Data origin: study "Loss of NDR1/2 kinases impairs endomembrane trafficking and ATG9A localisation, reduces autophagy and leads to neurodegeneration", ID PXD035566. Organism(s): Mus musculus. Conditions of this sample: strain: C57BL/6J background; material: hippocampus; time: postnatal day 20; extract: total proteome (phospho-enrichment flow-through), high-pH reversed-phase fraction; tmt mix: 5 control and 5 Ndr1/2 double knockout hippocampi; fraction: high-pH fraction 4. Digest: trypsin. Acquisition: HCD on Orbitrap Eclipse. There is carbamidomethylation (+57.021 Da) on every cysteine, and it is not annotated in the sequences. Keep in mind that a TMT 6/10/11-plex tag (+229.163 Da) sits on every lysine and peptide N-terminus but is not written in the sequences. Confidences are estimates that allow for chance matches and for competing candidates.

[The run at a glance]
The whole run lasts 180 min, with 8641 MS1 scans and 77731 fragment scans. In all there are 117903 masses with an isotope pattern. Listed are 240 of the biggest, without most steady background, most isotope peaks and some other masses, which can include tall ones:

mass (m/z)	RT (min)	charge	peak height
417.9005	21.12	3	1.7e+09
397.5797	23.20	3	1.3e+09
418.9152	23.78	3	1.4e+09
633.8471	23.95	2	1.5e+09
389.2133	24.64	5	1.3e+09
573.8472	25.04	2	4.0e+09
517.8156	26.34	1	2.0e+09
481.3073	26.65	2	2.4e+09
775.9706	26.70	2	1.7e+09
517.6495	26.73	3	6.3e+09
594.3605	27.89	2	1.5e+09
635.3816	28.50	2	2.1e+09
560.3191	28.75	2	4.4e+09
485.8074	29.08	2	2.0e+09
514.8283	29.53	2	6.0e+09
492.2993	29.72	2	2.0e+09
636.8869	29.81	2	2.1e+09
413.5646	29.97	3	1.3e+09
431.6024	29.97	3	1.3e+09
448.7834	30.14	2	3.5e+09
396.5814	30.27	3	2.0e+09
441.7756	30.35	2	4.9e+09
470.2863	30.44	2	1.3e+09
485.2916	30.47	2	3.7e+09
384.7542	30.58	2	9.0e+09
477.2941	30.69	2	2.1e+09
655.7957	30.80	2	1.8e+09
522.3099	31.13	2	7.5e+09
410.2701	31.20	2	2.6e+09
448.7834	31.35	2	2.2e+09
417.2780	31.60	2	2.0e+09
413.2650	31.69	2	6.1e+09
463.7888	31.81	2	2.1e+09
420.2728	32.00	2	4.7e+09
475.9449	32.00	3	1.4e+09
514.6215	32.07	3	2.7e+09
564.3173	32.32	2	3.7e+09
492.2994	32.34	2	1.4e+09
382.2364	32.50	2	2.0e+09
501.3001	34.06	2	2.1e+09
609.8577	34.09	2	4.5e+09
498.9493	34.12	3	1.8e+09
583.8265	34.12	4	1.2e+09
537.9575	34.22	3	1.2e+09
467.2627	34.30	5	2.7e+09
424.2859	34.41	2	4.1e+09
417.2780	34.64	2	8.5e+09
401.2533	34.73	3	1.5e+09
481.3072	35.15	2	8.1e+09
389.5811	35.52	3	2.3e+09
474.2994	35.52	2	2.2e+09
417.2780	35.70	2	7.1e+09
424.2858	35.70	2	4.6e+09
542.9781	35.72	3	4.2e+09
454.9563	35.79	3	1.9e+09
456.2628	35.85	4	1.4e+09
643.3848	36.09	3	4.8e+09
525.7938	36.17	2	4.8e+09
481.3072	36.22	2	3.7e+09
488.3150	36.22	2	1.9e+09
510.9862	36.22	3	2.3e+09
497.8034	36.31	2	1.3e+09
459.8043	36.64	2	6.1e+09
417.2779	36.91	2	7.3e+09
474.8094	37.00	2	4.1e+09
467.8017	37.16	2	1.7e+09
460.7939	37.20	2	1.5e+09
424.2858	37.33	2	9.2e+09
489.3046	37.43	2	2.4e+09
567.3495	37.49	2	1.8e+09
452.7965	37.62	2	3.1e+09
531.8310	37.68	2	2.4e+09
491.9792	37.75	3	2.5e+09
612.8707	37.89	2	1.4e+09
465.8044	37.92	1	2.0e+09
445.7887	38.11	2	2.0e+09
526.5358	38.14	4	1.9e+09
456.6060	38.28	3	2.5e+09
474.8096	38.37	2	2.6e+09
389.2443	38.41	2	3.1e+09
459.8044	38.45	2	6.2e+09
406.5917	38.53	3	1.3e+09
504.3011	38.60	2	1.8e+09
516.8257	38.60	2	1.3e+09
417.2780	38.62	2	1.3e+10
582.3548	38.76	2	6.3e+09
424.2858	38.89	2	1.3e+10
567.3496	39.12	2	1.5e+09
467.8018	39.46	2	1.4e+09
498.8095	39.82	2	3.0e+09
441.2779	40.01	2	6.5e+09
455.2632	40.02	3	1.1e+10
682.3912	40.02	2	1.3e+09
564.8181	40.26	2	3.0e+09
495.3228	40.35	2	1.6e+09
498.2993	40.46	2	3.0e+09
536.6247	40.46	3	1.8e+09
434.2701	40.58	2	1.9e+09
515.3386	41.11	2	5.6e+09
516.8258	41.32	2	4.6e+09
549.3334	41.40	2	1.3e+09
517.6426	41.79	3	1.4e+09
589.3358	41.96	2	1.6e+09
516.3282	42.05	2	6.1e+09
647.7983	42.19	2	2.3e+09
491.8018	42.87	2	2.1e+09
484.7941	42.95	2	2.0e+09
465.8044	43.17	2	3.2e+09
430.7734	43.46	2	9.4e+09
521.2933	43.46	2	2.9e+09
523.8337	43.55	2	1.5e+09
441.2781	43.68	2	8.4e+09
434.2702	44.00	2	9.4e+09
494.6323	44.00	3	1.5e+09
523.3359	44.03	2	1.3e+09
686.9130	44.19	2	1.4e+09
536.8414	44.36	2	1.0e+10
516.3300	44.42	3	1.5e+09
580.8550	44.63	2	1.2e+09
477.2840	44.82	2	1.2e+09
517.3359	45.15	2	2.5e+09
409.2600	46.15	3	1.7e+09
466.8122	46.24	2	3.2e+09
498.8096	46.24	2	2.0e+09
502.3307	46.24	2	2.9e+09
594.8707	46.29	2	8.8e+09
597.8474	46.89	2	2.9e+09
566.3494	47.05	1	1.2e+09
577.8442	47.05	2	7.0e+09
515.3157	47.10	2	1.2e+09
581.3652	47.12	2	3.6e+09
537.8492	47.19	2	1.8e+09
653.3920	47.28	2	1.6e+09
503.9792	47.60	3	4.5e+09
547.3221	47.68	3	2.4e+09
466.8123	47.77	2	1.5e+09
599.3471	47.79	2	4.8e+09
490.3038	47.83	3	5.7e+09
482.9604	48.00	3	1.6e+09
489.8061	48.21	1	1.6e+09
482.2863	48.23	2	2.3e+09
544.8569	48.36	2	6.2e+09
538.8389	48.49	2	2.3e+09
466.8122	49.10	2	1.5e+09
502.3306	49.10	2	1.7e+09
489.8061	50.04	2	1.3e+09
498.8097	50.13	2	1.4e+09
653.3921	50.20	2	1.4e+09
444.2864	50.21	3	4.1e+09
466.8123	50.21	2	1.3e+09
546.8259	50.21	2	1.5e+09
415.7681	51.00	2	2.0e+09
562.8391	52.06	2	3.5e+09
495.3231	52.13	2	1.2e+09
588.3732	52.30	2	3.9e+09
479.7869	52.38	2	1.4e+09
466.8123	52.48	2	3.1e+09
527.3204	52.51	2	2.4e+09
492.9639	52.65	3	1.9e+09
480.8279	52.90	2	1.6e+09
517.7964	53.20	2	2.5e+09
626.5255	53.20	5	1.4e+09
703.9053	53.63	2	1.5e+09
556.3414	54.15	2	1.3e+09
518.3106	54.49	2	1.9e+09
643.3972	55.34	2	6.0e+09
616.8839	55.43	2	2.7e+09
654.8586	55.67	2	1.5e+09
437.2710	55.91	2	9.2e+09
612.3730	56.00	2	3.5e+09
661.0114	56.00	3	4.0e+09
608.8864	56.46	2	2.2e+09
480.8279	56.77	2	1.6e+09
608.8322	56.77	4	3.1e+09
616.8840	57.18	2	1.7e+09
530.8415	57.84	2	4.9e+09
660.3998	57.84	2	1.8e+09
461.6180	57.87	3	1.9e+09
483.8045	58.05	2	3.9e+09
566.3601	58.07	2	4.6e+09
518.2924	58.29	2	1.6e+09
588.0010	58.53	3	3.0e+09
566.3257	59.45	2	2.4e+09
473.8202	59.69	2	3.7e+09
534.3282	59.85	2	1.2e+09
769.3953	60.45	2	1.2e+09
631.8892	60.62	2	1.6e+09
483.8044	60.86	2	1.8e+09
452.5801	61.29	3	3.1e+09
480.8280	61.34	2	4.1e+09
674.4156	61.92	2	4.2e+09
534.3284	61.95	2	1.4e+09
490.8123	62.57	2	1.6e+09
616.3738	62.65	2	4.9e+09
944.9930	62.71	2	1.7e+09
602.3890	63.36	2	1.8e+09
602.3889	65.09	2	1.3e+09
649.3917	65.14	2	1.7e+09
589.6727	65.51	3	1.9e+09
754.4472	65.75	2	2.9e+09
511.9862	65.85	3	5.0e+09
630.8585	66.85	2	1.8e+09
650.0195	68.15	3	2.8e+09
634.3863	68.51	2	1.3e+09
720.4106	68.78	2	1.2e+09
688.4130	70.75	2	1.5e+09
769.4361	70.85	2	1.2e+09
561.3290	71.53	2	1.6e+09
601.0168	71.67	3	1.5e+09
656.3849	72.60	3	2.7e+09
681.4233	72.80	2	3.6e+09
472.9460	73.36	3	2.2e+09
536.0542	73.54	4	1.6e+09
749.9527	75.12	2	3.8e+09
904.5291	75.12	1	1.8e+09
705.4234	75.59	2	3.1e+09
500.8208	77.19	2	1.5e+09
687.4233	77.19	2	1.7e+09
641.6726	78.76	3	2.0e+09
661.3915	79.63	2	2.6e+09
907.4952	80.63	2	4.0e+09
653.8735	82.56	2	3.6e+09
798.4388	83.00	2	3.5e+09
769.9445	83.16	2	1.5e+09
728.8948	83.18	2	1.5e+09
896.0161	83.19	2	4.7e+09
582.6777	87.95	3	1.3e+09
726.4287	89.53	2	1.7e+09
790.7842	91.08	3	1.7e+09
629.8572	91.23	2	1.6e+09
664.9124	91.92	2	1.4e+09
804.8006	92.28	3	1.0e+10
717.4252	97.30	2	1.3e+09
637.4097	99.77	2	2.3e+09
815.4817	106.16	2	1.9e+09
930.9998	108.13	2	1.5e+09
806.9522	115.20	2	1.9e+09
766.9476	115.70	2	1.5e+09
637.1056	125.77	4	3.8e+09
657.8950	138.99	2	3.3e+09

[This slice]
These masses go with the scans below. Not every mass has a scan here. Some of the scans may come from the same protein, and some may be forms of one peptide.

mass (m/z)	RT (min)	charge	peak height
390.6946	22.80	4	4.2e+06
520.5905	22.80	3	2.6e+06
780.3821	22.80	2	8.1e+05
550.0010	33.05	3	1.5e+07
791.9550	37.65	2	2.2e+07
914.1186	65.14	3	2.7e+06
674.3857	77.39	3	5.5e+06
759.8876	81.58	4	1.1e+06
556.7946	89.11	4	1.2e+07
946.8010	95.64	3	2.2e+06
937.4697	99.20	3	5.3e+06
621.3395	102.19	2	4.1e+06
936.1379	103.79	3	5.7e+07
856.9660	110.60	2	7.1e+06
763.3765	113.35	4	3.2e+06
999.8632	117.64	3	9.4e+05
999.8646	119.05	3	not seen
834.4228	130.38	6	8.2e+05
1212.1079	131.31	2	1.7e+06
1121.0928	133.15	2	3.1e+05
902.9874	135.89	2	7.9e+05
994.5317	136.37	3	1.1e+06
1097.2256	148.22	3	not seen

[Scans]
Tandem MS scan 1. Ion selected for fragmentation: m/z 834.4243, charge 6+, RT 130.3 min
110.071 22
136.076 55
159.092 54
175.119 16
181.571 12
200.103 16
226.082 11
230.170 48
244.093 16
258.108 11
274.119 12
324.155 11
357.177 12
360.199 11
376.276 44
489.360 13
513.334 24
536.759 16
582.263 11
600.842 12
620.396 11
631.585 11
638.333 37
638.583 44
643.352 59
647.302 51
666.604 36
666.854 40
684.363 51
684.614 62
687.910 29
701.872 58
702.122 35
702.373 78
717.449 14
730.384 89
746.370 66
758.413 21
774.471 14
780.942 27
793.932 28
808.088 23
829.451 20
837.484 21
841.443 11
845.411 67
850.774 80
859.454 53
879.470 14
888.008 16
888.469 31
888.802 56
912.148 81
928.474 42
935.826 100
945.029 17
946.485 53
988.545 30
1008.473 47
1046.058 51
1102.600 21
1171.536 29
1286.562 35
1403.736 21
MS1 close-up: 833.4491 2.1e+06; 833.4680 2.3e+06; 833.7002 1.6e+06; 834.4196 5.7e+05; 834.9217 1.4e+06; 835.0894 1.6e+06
Ions assigned: b21+++ at 935.826 | y7 at 730.384 | b20+++ at 912.148 | b18+++ at 850.774 | b8++ isotope at 702.373 | y8 at 845.411 | y6 at 643.352 | b8++ at 701.872 | b19+++ isotope at 888.802 | imm. Y at 136.076 | tag ion at 230.170 | y9 at 1008.473 | y11 at 1286.562 | b19+++ at 888.469 | y10 at 1171.536 | b10++ at 793.932 | b17+++ at 808.088 | imm. H at 110.071 | b9++ at 758.413 | b11++ at 829.451 | int QD at 244.093 | int AQ at 200.103 | y1 at 175.119 | int VEQ at 357.177 | b6++ at 600.842 | int EQ at 258.108 | y3 at 360.199
Rank 1: KHEAFESDLAAHQDRVEQIAAIAQELNELDYYDSPSVNAR - 0.90

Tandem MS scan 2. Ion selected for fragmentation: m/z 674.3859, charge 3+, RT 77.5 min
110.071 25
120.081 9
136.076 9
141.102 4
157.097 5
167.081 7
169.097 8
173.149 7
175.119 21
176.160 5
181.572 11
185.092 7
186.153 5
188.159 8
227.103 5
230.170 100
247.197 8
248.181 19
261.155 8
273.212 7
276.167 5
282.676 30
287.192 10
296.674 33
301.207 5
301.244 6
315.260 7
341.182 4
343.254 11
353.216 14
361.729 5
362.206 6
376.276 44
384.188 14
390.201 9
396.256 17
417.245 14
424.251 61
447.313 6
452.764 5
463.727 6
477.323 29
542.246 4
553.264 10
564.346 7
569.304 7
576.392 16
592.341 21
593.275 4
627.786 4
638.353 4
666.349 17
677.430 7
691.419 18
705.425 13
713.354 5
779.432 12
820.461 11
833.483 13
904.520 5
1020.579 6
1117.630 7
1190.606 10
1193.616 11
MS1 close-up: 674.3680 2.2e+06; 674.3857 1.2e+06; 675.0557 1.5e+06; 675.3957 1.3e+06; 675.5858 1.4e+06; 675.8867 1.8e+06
Ions assigned: tag ion at 230.170 | b2 at 424.251 | y1 at 376.276 | b4++ at 296.674 | y2 at 477.323 | imm. H at 110.071 | b4 at 592.341 | y4 at 691.419 | a2 at 396.256 | y3 at 576.392 | b5++ at 353.216 | b6++ at 417.245 | int QAPS at 384.188 | b5 at 705.425 | b6 at 833.483 | y5 at 820.461 | b1 at 287.192 | int PA at 169.097 | b3++ at 261.155 | y8 at 1117.630 | int PS-H2O at 167.081 | a5 at 677.430 | a4 at 564.346 | int PS at 185.092 | y7 at 1020.579 | b7++ at 452.764 | int PS-CO at 157.097 | b7 at 904.520 | int PA-CO at 141.102 | int PSLED at 542.246
Rank 1: GHPALQAPSLEDVTK - 0.99

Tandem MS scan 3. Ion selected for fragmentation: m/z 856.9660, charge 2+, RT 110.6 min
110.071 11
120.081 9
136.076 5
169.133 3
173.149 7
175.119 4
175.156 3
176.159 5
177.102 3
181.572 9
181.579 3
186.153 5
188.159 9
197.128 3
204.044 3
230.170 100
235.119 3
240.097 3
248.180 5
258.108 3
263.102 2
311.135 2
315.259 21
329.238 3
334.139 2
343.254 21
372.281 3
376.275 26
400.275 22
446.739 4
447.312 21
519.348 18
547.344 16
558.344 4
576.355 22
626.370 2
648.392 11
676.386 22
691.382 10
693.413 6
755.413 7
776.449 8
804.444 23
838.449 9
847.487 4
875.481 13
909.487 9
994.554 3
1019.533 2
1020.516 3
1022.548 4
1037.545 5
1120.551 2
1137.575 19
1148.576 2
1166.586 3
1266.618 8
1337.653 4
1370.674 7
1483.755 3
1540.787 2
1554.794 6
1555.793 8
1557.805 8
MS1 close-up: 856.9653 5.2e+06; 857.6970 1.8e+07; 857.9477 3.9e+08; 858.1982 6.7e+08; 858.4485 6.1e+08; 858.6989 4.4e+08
Ions assigned: tag ion at 230.170 | y1 at 376.275 | b5 at 804.444 | b2 at 400.275 | y3 at 576.355 | b4 at 676.386 | b1 at 343.254 | a1 at 315.259 | y2 at 447.312 | b8 at 1137.575 | a3 at 519.348 | b3 at 547.344 | b6 at 875.481 | a4 at 648.392 | y4 at 691.382 | y5 at 838.449 | y6 at 909.487 | imm. F at 120.081 | a5 at 776.449 | b9 at 1266.618 | y10 at 1370.674 | y7 at 1037.545 | a6 at 847.487 | b7 at 1022.548 | y3-H2O at 558.344 | b10 at 1337.653 | y8 at 1166.586 | a2 at 372.281 | y7-NH3 at 1020.516 | int EQ-H2O at 240.097 | a7 at 994.554 | int EQ at 258.108 | b8-NH3 at 1120.551 | int GFE at 334.139 | int FD at 263.102 | y8-H2O at 1148.576 | y7-H2O at 1019.533
Rank 1: LGFEQAFDEAK - 0.99

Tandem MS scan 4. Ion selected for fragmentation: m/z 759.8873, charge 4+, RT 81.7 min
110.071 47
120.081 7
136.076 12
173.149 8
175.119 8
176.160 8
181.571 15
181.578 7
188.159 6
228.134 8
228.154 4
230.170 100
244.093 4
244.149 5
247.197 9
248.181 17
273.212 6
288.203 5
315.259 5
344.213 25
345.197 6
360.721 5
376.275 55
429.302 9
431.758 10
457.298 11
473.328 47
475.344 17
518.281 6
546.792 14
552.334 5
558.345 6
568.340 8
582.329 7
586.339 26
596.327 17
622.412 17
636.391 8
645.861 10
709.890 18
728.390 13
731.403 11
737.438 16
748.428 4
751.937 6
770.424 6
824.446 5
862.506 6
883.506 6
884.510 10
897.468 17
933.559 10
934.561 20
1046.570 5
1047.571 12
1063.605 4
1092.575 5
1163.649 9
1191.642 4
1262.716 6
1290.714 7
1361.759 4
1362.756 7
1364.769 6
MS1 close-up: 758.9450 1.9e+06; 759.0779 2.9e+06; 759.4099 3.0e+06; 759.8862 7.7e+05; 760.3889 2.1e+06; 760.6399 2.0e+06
Ions assigned: tag ion at 230.170 | y1 at 376.275 | imm. H at 110.071 | y5 at 897.468 | y3 at 622.412 | y2 at 475.344 | y4 at 737.438 | imm. Y at 136.076 | b4-NH3 at 731.403 | b3-NH3 at 568.340 | imm. F at 120.081 | a1 at 273.212 | b4 at 748.428
Rank 1: ARQYPWGVVQVENEN(deam)HCDFVK picked at isotope +2 - 0.40; ARQYPWGVVQVEN(deam)ENHCDFVK picked at isotope +2 - 0.35; ARQYPWGVVQ(deam)VENENHCDFVK picked at isotope +2 - 0.10

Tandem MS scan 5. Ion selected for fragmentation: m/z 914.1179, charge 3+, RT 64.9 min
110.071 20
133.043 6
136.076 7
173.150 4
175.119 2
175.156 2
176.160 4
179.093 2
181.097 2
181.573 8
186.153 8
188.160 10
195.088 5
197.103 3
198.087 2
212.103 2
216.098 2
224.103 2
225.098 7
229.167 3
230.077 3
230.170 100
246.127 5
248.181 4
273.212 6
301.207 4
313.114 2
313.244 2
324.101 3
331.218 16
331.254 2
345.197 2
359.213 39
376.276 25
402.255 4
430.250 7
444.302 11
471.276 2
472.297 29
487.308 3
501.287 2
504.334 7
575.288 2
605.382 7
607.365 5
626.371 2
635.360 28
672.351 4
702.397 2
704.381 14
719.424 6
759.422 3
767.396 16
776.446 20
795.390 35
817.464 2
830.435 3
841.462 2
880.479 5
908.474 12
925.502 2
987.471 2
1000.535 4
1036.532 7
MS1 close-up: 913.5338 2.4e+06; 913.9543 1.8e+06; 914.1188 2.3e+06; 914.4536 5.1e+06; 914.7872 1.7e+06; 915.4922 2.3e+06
Ions assigned: tag ion at 230.170 | b1 at 359.213 | b4 at 795.390 | b2 at 472.297 | b3 at 635.360 | y1 at 376.276 | y5 at 776.446 | imm. H at 110.071 | a1 at 331.218 | a4 at 767.396 | b5 at 908.474 | a2 at 444.302 | b6 at 1036.532 | y2 at 504.334 | y3 at 605.382 | int SH at 225.098 | imm. Y at 136.076 | y4 at 719.424 | imm. C(cam) at 133.043 | a3 at 607.365 | a5 at 880.479 | int HG at 195.088 | y7 at 1000.535 | y5-NH3 at 759.422 | int ND at 230.077 | y2-NH3 at 487.308 | int YC at 324.101 | int SH-CO at 197.103 | int TN at 216.098 | int TN-H2O at 198.087 | y4-NH3 at 702.397
Rank 1: EIYCIQTNDNM(ox)LSHGNTQK - 0.99
Looks chimeric with: AEAGGGWEGSASYK (2+, m/z 914.47): b2 at 430.250 | b3 at 501.287 | y3 at 626.371 | b6 at 672.351 | y6 at 841.462 | b8 at 987.471

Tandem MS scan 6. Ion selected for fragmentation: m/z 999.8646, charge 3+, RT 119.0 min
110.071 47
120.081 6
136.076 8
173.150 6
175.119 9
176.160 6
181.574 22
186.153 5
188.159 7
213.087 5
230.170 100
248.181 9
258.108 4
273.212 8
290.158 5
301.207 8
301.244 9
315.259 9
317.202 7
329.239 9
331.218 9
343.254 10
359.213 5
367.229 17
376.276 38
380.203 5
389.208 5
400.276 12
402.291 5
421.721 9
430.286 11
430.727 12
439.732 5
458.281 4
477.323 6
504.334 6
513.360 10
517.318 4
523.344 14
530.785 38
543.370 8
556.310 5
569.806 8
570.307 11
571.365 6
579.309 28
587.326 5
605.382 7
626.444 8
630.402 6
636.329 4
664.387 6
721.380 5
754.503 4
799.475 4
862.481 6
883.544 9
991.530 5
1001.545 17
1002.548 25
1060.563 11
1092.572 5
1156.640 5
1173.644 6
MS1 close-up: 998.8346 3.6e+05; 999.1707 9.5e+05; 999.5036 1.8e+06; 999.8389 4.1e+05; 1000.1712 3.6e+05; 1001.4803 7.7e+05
Ions assigned: tag ion at 230.170 | imm. H at 110.071 | y1 at 376.276 | b2 at 400.276 | b3 at 513.360 | b6 at 883.544 | b4 at 626.444 | b1 at 301.207 | a1 at 273.212 | y2 at 477.323 | y8-CH4SO at 1156.640 | b5 at 754.503
Rank 1: AVIIQELENQHLCPEQM(ox)LETK - 0.90

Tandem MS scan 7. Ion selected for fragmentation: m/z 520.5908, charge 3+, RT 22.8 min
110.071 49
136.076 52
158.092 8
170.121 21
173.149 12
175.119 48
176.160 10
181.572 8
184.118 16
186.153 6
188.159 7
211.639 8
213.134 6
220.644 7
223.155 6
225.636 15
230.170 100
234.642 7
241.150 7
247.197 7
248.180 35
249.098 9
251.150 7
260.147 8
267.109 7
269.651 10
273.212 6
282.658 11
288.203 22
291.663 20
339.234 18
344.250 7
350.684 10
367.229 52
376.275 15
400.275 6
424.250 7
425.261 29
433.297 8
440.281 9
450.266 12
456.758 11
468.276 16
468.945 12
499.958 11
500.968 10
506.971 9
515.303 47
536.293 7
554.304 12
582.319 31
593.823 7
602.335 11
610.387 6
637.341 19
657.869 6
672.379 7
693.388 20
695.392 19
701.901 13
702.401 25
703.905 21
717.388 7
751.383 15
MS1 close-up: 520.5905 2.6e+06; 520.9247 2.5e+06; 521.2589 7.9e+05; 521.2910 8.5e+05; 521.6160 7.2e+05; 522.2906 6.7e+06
Ions assigned: tag ion at 230.170 | imm. Y at 136.076 | b1 at 367.229 | imm. H at 110.071 | y1 at 175.119 | b3 at 582.319 | y3 at 425.261 | y2 at 288.203 | b3++ at 291.663 | y5-CH4SO at 637.341 | a1 at 339.234 | b2 at 468.276 | b1++ at 184.118 | y6-CH4SO at 751.383 | b2-H2O++ at 225.636 | b2-H2O at 450.266 | y4 at 554.304 | b3-H2O++ at 282.658 | a2 at 440.281 | int EH-H2O at 249.098 | y1-NH3 at 158.092 | y4-H2O at 536.293 | int HI at 251.150 | b2++ at 234.642 | int EH at 267.109 | y3++ at 213.134 | int HI-CO at 223.155
Rank 1: HTNYNM(ox)EHIR - 0.99

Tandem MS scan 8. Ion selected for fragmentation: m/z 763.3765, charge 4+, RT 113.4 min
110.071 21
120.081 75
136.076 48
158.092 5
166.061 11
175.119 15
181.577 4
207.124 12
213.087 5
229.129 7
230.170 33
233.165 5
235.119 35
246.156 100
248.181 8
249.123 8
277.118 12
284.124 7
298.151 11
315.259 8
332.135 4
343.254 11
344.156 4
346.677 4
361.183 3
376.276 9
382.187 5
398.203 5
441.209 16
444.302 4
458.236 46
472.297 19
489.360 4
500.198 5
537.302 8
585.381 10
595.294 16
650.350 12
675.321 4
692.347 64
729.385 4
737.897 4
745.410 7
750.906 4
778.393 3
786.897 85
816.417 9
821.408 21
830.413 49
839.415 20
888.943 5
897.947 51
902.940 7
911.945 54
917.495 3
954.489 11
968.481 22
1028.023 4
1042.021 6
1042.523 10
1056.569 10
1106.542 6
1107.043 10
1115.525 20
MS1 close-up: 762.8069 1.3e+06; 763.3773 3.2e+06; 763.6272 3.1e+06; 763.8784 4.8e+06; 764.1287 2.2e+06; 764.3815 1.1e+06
Ions assigned: y2 at 246.156 | b12++ at 786.897 | imm. F at 120.081 | y6 at 692.347 | b14++ at 911.945 | b13++ at 830.413 | imm. Y at 136.076 | y4 at 458.236 | int PH at 235.119 | tag ion at 230.170 | b15++ at 968.481 | y7-H2O at 821.408 | imm. H at 110.071 | y7 at 839.415 | y9 at 1115.525 | b2 at 472.297 | y4-NH3 at 441.209 | y5 at 595.294 | y1 at 175.119 | int PH-CO at 207.124 | b9++ at 650.350 | int FE at 277.118 | b1 at 343.254 | y5++ at 298.151 | b3 at 585.381 | b17++ isotope at 1107.043 | b16++ isotope at 1042.523 | b7-NH3 at 1056.569 | int FE-CO at 249.123 | a1 at 315.259 | b7++ at 537.302 | b4 at 745.410 | b14-H2O++ at 902.940 | int PEG at 284.124 | y2-NH3 at 229.129 | b17++ at 1106.542 | b16++ at 1042.021 | int PEGTD at 500.198 | int FPH at 382.187 | int PD at 213.087 | y1-NH3 at 158.092 | y6++ at 346.677 | y3-NH3 at 344.156 | a2 at 444.302 | y6-NH3 at 675.321 | b11++ at 729.385 | b6 at 917.495 | y3 at 361.183
Rank 1: LELCATRPEGTDSYIFEFPHPDAR - 0.99

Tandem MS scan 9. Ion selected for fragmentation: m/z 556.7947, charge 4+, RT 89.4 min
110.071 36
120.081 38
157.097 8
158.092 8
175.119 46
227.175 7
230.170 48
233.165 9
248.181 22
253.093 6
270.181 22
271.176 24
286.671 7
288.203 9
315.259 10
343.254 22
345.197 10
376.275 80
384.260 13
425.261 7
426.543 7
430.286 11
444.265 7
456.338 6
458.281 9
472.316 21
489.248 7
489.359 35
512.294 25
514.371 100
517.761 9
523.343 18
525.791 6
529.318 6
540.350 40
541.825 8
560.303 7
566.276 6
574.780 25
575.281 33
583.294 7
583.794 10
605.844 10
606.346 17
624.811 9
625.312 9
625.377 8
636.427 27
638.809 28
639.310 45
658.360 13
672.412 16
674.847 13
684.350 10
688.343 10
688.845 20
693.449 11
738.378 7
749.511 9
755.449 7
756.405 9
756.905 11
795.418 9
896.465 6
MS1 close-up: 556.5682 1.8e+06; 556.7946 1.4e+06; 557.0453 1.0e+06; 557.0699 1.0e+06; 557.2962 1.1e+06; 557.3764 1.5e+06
Ions assigned: tag ion at 230.170 | y1 at 175.119 | imm. H at 110.071 | y4 at 512.294 | y2-NH3 at 271.176 | b1 at 343.254 | b4 at 672.412 | b2 at 430.286 | a1 at 315.259 | y2 at 288.203 | y1-NH3 at 158.092 | y5 at 625.377 | y3 at 425.261 | b5-CH4SO at 755.449
Rank 1: ISIEM(ox)HGTLEDQLSHLR - 0.99

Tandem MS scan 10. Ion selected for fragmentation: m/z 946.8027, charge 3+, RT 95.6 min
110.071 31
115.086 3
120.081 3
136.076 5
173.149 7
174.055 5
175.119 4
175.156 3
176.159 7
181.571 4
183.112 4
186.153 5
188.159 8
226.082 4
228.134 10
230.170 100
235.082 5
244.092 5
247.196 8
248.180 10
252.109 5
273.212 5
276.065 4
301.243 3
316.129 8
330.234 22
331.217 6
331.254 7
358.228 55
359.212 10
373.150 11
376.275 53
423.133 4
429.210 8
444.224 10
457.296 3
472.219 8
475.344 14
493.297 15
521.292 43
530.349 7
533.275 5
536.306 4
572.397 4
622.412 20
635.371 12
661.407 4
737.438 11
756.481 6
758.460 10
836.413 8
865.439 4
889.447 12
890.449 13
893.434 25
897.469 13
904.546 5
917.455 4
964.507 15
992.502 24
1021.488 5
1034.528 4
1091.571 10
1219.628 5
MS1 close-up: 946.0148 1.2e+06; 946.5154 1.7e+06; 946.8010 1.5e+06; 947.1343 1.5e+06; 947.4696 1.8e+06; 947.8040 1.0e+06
Ions assigned: tag ion at 230.170 | b1 at 358.228 | y1 at 376.275 | b2 at 521.292 | imm. H at 110.071 | b5 at 893.434 | b6 at 992.502 | a1 at 330.234 | y3 at 622.412 | a2 at 493.297 | a6 at 964.507 | y2 at 475.344 | y5 at 897.469 | int PW(diox)G at 373.150 | y4 at 737.438 | int VQ at 228.134 | b7 at 1091.571 | int PW(diox) at 316.129 | int PW(diox)GV at 472.219 | b4 at 836.413 | int EN at 244.092 | imm. Y at 136.076 | int NH at 252.109 | b8 at 1219.628 | int CD at 276.065 | int CDF at 423.133 | a5 at 865.439 | int EN-H2O at 226.082 | y6 at 1034.528 | imm. F at 120.081
Rank 1: QYPW(diox)GVVQVENENHCDFVK - 0.90

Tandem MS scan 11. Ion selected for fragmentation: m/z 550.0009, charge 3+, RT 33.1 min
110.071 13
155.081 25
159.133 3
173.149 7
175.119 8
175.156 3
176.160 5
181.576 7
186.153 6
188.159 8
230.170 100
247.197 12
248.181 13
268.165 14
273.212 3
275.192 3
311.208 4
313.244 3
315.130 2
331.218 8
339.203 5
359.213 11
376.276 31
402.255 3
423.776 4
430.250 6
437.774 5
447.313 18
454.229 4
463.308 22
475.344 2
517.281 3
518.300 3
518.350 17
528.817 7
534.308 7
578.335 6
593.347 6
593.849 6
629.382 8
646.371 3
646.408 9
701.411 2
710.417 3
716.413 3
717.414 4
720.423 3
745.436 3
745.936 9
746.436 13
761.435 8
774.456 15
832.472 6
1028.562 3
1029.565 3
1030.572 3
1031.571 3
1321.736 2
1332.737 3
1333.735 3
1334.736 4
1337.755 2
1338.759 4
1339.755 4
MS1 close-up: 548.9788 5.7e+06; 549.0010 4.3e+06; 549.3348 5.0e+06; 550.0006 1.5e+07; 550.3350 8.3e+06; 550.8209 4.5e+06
Ions assigned: tag ion at 230.170 | y1 at 376.276 | y2 at 463.308 | y5 at 774.456 | b1 at 359.213 | a1 at 331.218 | y3 at 578.335 | b7++ isotope at 593.849 | b7++ at 593.347 | b2 at 430.250 | y4++ at 339.203 | b4++ at 437.774 | b3 at 517.281 | a2 at 402.255
Rank 1: EASKPVDSK - 0.99

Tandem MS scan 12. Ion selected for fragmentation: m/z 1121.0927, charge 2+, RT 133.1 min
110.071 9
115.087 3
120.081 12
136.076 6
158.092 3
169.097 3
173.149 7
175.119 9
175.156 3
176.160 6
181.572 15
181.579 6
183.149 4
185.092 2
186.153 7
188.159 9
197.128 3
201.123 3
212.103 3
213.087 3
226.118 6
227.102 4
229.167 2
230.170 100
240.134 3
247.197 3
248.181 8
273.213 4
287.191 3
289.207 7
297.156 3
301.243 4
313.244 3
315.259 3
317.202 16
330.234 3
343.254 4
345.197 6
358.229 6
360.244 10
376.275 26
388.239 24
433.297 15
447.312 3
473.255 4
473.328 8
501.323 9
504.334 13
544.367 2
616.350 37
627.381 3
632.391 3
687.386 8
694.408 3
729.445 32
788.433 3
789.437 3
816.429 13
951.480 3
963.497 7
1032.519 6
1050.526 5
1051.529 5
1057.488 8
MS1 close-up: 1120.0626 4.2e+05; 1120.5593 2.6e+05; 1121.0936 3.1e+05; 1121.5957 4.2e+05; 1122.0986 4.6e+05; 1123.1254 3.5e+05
Ions assigned: tag ion at 230.170 | b4 at 616.350 | y5 at 729.445 | y1 at 376.275 | b2 at 388.239 | b1 at 317.202 | y2 at 433.297 | y3 at 504.334 | b6 at 816.429 | imm. F at 120.081 | a2 at 360.244 | b3 at 501.323 | b5 at 687.386 | a3 at 473.328 | b7 at 963.497 | a1 at 289.207 | b8-H2O at 1032.519 | int PQ at 226.118 | b8 isotope at 1051.529 | b8 at 1050.526 | a6 at 788.433 | int SL at 201.123 | y4 at 632.391 | int DP at 213.087 | int PQA at 297.156 | int DP-CO at 185.092
Rank 1: SAIDAEFSLFSDPQAGK - 0.99

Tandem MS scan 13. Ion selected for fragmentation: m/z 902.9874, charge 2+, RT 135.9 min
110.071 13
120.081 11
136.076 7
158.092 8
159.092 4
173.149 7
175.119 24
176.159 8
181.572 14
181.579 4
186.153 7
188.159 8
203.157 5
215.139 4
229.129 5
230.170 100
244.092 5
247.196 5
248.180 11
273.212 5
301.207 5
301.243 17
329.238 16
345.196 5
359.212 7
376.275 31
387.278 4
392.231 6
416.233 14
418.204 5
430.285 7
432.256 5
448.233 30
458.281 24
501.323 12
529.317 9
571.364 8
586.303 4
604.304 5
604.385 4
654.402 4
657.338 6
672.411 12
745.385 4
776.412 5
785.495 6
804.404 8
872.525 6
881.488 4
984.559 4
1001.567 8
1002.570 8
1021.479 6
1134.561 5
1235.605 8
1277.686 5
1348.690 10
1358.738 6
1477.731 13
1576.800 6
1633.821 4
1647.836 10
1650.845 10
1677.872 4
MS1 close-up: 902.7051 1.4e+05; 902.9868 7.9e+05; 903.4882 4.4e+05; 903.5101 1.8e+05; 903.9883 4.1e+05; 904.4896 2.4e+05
Ions assigned: tag ion at 230.170 | y4 at 448.233 | y1 at 175.119 | b2 at 458.281 | a1 at 301.243 | b1 at 329.238 | b4 at 672.411 | b7 isotope at 1002.570 | b3 at 571.364 | y1-NH3 at 158.092 | b7 at 1001.567 | y7 at 804.404 | a2 at 430.285 | b5 at 785.495 | b6 at 872.525 | y2-NH3 at 229.129 | b4-H2O at 654.402
Rank 1: VELTLSELQDMAAR - 0.99

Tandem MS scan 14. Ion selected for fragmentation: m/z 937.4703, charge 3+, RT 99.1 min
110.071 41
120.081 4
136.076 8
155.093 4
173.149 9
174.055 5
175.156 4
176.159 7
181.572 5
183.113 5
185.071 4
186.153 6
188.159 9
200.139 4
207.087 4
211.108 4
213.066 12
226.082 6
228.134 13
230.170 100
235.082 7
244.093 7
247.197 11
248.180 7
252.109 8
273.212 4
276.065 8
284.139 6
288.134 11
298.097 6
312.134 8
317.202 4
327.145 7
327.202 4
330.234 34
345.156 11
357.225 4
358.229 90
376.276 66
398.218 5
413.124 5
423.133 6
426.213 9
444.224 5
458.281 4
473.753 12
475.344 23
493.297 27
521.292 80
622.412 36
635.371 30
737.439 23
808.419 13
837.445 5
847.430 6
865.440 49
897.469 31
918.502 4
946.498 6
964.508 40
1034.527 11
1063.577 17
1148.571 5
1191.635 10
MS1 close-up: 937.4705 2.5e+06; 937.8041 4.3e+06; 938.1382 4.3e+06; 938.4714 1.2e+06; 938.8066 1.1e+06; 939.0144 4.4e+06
Compared with scan 10, the neutral mass is about 28.00 Da lighter. The peaks in common include scan 10's b1, b2, y1, y2, y3, y4, y5 and y6. Moved by the same mass: that scan's b4 to 808.419, b5 to 865.440, b6 to 964.508, b7 to 1063.577, b8 to 1191.635.
Ions assigned: tag ion at 230.170 | b1 at 358.229 | b2 at 521.292 | y1 at 376.276 | b5 at 865.440 | imm. H at 110.071 | b6 at 964.508 | y3 at 622.412 | a1 at 330.234 | y5 at 897.469 | a2 at 493.297 | y2 at 475.344 | y4 at 737.439 | b7 at 1063.577 | int VQ at 228.134 | b4 at 808.419 | int PW(kyn)G at 345.156 | int PW(kyn) at 288.134 | y6 at 1034.527 | b8 at 1191.635 | int NH at 252.109 | imm. Y at 136.076 | int CD at 276.065 | int EN at 244.093 | int CDF at 423.133 | b6-H2O at 946.498 | int HC at 298.097 | int EN-H2O at 226.082 | b5-H2O at 847.430 | int HCD at 413.124 | int PW(kyn)GV at 444.224 | a5 at 837.445 | y7 at 1148.571 | imm. F at 120.081 | int VQ-CO at 200.139 | int VVQ at 327.202
Rank 1: QYPW(kyn)GVVQVENENHCDFVK - 0.90

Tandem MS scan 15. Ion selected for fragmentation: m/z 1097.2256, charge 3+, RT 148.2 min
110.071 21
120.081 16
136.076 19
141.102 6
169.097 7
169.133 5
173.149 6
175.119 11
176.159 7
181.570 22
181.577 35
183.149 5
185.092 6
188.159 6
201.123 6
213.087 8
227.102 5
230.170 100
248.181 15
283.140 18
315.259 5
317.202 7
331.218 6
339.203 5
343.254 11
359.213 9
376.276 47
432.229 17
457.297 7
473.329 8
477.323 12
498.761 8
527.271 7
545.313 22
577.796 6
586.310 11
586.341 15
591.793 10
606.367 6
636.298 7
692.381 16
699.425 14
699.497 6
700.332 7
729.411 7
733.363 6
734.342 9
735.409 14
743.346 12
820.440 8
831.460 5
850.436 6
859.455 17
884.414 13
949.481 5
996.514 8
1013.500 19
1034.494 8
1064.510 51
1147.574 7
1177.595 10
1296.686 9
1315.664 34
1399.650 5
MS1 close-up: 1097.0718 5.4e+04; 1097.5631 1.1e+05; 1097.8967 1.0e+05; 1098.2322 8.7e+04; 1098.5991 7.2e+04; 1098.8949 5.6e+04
Ions assigned: tag ion at 230.170 | y1 at 376.276 | imm. H at 110.071 | y6 at 1013.500 | imm. Y at 136.076 | int PAN at 283.140 | b5 at 859.455 | b3 at 586.341 | y4 at 735.409 | b4 at 699.425 | b14++ at 884.414 | y2 at 477.323 | b11++ at 743.346 | b1 at 343.254 | b8++ at 591.793 | y9 at 1296.686 | b11-H2O++ at 734.342 | b6 at 996.514 | b6++ at 498.761 | y19++ at 1147.574 | b7++ at 527.271 | b2 at 457.297 | y5 at 850.436 | y3 at 606.367 | a1 at 315.259 | a5 at 831.460
Rank 1: LNELCHGESESPANLLGLIYDEETK - 0.99

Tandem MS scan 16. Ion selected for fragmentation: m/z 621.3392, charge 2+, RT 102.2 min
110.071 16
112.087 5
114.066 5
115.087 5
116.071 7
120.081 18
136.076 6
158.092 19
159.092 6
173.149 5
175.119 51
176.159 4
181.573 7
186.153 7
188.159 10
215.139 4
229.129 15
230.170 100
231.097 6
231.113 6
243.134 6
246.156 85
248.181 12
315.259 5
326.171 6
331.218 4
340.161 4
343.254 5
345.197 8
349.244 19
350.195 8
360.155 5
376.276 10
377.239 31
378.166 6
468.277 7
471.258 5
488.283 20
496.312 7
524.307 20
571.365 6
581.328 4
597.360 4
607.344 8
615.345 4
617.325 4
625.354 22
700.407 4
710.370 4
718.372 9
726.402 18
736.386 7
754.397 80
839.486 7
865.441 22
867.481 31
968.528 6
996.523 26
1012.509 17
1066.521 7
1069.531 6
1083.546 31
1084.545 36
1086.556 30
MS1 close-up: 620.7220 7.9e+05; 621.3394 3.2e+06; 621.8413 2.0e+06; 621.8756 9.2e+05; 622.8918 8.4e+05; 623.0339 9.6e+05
Ions assigned: tag ion at 230.170 | y2 at 246.156 | b4 at 754.397 | y1 at 175.119 | b1 at 377.239 | b5 at 867.481 | b6 at 996.523 | y7 at 865.441 | b3 at 625.354 | y4 at 488.283 | b2 at 524.307 | y1-NH3 at 158.092 | a1 at 349.244 | a4 at 726.402 | imm. F at 120.081 | y2-NH3 at 229.129 | y6 at 718.372 | b3-H2O at 607.344 | a5 at 839.486 | b4-H2O at 736.386 | a2 at 496.312 | a6 at 968.528 | int EL at 243.134 | int FTE at 378.166 | int TE at 231.097 | imm. R-NH3 at 112.087 | int FTE-H2O at 360.155 | y4-NH3 at 471.258 | a3 at 597.360 | int EL-CO at 215.139 | y5 at 617.325
Rank 1: FFTELEAR - 0.99

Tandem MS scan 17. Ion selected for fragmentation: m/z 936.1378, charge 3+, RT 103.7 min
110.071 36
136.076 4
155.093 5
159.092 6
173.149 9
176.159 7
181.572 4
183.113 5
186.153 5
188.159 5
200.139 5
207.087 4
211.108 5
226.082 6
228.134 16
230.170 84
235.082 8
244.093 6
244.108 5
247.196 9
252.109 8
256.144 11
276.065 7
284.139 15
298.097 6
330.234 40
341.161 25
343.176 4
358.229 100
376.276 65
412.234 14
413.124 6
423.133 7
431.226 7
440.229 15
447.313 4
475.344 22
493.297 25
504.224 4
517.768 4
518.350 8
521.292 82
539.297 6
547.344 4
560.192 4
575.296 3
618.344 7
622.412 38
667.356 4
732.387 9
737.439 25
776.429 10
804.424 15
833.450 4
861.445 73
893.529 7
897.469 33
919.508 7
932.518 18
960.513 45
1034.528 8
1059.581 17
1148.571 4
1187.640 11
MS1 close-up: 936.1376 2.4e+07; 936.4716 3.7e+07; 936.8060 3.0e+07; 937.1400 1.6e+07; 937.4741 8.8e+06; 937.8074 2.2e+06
Against scan 14, the neutral mass is about 4.00 Da lighter. Recurring here: that scan's b2, y1, y2, y3, y4, y5, y6 and y7. Shifted by that mass: that scan's b4 to 804.424, b5 to 861.445, b6 to 960.513, b7 to 1059.581, b8 to 1187.640.
Ions assigned: b1 at 358.229 | tag ion at 230.170 | b2 at 521.292 | b5 at 861.445 | y1 at 376.276 | b6 at 960.513 | a1 at 330.234 | y3 at 622.412 | imm. H at 110.071 | y5 at 897.469 | a2 at 493.297 | int PWG at 341.161 | y4 at 737.439 | y2 at 475.344 | a6 at 932.518 | b7 at 1059.581 | int VQ at 228.134 | y5-H2O++ at 440.229 | int PW at 284.139 | b4 at 804.424 | b8 at 1187.640 | int PW-CO at 256.144 | a4 at 776.429 | y6 at 1034.528 | int NH at 252.109 | int CD at 276.065 | int CDF at 423.133 | b3 at 618.344 | imm. W at 159.092 | int EN at 244.093 | int PWGVV at 539.297 | int EN-H2O at 226.082 | int HCD at 413.124 | int HC at 298.097 | int WG at 244.108 | int VQ-CO at 200.139 | y6++ at 517.768 | int YPWG at 504.224 | imm. Y at 136.076 | int HCDF at 560.192 | y7 at 1148.571 | int PWGVVQ at 667.356 | int WGV at 343.176 | a5 at 833.450
Rank 1: QYPWGVVQVENENHCDFVK - 0.99

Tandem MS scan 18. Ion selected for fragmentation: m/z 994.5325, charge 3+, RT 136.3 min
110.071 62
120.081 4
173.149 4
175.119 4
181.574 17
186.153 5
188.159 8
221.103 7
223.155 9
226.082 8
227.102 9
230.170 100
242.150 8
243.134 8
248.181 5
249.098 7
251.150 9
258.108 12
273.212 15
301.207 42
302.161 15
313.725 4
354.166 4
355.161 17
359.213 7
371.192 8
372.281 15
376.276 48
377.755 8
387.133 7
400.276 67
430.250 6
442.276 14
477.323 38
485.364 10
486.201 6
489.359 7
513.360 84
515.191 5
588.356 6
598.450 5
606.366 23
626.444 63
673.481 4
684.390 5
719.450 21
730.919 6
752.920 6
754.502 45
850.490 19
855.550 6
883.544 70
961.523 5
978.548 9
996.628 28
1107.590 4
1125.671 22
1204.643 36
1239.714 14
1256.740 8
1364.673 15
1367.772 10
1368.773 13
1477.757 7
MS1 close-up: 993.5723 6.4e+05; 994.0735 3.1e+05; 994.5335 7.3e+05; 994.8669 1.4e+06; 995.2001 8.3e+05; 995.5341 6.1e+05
Relative to scan 6, the neutral mass is about 16.00 Da lighter. Shared peaks include that scan's b1, b2, b3, b4, b5, b6, y1 and y2.
Ions assigned: tag ion at 230.170 | b3 at 513.360 | b6 at 883.544 | b2 at 400.276 | b4 at 626.444 | imm. H at 110.071 | y1 at 376.276 | b5 at 754.502 | b1 at 301.207 | y2 at 477.323 | y8 at 1204.643 | b7 at 996.628 | y3 at 606.366 | b8 at 1125.671 | y4 at 719.450 | y5 at 850.490 | int PEQ at 355.161 | a1 at 273.212 | a2 at 372.281 | y9 at 1364.673 | b9 at 1239.714 | b10 isotope at 1368.773 | int QE at 258.108 | b10 at 1367.772 | a3 at 485.364 | int PE at 227.102 | int HL at 251.150 | y6 at 978.548 | int HL-CO at 223.155 | int EL at 243.134 | int IQE at 371.192 | int IQ at 242.150 | y10 at 1477.757 | int CPE at 387.133 | a6 at 855.550 | b11++ at 752.920 | int PEQM at 486.201 | y3-H2O at 588.356 | y6-NH3 at 961.523 | int CPEQ at 515.191 | a4 at 598.450 | y7 at 1107.590
Rank 1: AVIIQELENQHLCPEQMLETK - 0.99

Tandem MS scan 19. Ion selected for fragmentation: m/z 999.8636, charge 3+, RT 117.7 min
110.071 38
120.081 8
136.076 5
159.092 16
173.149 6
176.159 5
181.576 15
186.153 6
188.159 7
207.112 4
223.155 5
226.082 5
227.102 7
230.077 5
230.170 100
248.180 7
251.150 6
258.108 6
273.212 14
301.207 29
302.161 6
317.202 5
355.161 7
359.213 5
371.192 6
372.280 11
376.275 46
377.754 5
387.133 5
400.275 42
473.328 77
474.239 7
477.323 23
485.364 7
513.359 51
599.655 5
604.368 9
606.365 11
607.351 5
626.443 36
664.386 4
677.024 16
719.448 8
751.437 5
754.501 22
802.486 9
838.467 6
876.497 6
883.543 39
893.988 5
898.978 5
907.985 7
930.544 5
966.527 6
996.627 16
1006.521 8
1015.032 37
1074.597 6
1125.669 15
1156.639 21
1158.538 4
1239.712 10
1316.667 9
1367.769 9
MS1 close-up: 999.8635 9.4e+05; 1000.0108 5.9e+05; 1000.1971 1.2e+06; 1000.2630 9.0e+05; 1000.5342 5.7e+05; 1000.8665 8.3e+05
The same precursor as scan 6. The peaks in common include scan 6's b1, b2, b3, b4, b5, b6, y1 and y2.
Ions assigned: tag ion at 230.170 | b3 at 513.359 | y1 at 376.275 | b2 at 400.275 | b6 at 883.543 | imm. H at 110.071 | b4 at 626.443 | b1 at 301.207 | y2 at 477.323 | b5 at 754.501 | y8-CH4SO at 1156.639 | b7 at 996.627 | b8 at 1125.669 | a1 at 273.212 | y3 at 606.365 | a2 at 372.280 | b9 at 1239.712 | y9-CH4SO at 1316.667 | b10 at 1367.769 | y5-CH4SO at 802.486 | y4 at 719.448 | a3 at 485.364 | int PE at 227.102 | int PEQ at 355.161 | int QE at 258.108 | int HL at 251.150 | int IQE at 371.192 | int HL-CO at 223.155 | y6-CH4SO at 930.544 | int CPE at 387.133
Rank 1: AVIIQELENQHLCPEQM(ox)LETK - 0.99

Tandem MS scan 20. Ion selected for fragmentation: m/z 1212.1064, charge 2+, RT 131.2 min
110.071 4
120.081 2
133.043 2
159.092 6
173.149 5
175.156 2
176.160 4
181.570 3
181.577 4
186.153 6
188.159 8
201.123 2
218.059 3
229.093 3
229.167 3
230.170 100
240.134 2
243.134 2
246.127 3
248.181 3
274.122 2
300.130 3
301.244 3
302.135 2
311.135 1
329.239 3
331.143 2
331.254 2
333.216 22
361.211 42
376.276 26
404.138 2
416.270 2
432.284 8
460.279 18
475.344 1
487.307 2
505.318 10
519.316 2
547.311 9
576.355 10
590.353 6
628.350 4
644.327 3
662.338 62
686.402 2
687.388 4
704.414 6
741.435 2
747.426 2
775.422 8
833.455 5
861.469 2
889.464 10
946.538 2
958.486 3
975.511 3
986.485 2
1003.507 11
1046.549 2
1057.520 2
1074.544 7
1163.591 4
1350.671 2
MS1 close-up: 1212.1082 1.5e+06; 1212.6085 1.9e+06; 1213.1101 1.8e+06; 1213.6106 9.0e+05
Ions assigned: tag ion at 230.170 | b4 at 662.338 | b1 at 361.211 | y1 at 376.276 | a1 at 333.216 | b2 at 460.279 | b7 at 1003.507 | b6 at 889.464 | y2 at 505.318 | y3 at 576.355 | b3 at 547.311 | a2 at 432.284 | b5 at 775.422 | b8 at 1074.544 | y4 at 704.414 | imm. W at 159.092 | y5 at 833.455 | y8 at 1163.591 | y4-NH3 at 687.388 | a7 at 975.511 | int NN at 229.093 | int GC at 218.059 | b4-H2O at 644.327 | int CL-CO at 246.127 | int NNA at 300.130 | imm. C(cam) at 133.043 | a8 at 1046.549 | int WGC at 404.138 | a3 at 519.316 | y6 at 946.538 | y2-H2O at 487.307 | int CL at 274.122 | a5 at 747.426 | a6 at 861.469 | y4-H2O at 686.402 | b7-NH3 at 986.485 | int LE at 243.134 | int GCL at 331.143 | b8-NH3 at 1057.520 | int VSD at 302.135
Rank 1: MVSDINNAWGCLEQAEK - 0.99

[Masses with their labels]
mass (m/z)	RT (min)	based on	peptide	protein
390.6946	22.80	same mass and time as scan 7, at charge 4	HTNYNM(ox)EHIR	Actn1
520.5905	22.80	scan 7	HTNYNM(ox)EHIR	Actn1
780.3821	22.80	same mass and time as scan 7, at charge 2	HTNYNM(ox)EHIR	Actn1
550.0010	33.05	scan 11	EASKPVDSK	Thsd7a
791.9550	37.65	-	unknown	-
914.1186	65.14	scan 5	EIYCIQTNDNM(ox)LSHGNTQK	Thsd7a
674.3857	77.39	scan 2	GHPALQAPSLEDVTK	Arhgef17
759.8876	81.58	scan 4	ARQYPWGVVQVENEN(deam)HCDFVK picked at isotope +2 (uncertain)	Septin11 (or a close relative)
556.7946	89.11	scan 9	ISIEM(ox)HGTLEDQLSHLR	Actn1
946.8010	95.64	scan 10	QYPW(diox)GVVQVENENHCDFVK	Septin11 (or a close relative)
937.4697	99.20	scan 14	QYPW(kyn)GVVQVENENHCDFVK	Septin11 (or a close relative)
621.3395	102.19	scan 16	FFTELEAR	Arhgef26
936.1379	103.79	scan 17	QYPWGVVQVENENHCDFVK	Septin11 (or a close relative)
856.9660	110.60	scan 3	LGFEQAFDEAK	Arhgef17
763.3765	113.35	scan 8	LELCATRPEGTDSYIFEFPHPDAR	Arhgef17
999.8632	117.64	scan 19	AVIIQELENQHLCPEQM(ox)LETK	Thsd7a
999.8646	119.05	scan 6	AVIIQELENQHLCPEQM(ox)LETK	Thsd7a
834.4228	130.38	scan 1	KHEAFESDLAAHQDRVEQIAAIAQELNELDYYDSPSVNAR	Actn1
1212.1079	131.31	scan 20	MVSDINNAWGCLEQAEK	Actn1
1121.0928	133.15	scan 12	SAIDAEFSLFSDPQAGK	Unc80
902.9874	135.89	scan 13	VELTLSELQDMAAR	Ppp1r13b
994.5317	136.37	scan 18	AVIIQELENQHLCPEQMLETK	Thsd7a
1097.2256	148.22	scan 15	LNELCHGESESPANLLGLIYDEETK	Unc80

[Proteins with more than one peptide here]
- Scans 1, 7, 9 and 20: 4 peptides of Alpha-actinin-1 (Actn1, Q7TPR4). These scans cover residues 360-376, 436-475, 656-672 and 705-714 of its 892 residues.
- Scans 2, 3 and 8: 3 peptides of Rho guanine nucleotide exchange factor 17 (Arhgef17, Q80U35). These scans cover residues 986-1000 and 1429-1463 of its 2057 residues.
- Scans 4, 10, 14 and 17: 2 peptides of Septin-11 (Septin11, Q8C1B7). These scans cover residues 252-272 of its 431 residues. Each could also come from a close relative.
- Scans 5, 6, 11, 18 and 19: 3 peptides of Thrombospondin type-1 domain-containing protein 7A (Thsd7a, Q69ZU6). These scans cover residues 452-470, 473-481 and 1435-1455 of its 1645 residues.
- Scans 12 and 15: 2 peptides of Protein unc-80 homolog (Unc80, Q8BLN6). These scans cover residues 1289-1313 and 2204-2220 of its 3326 residues.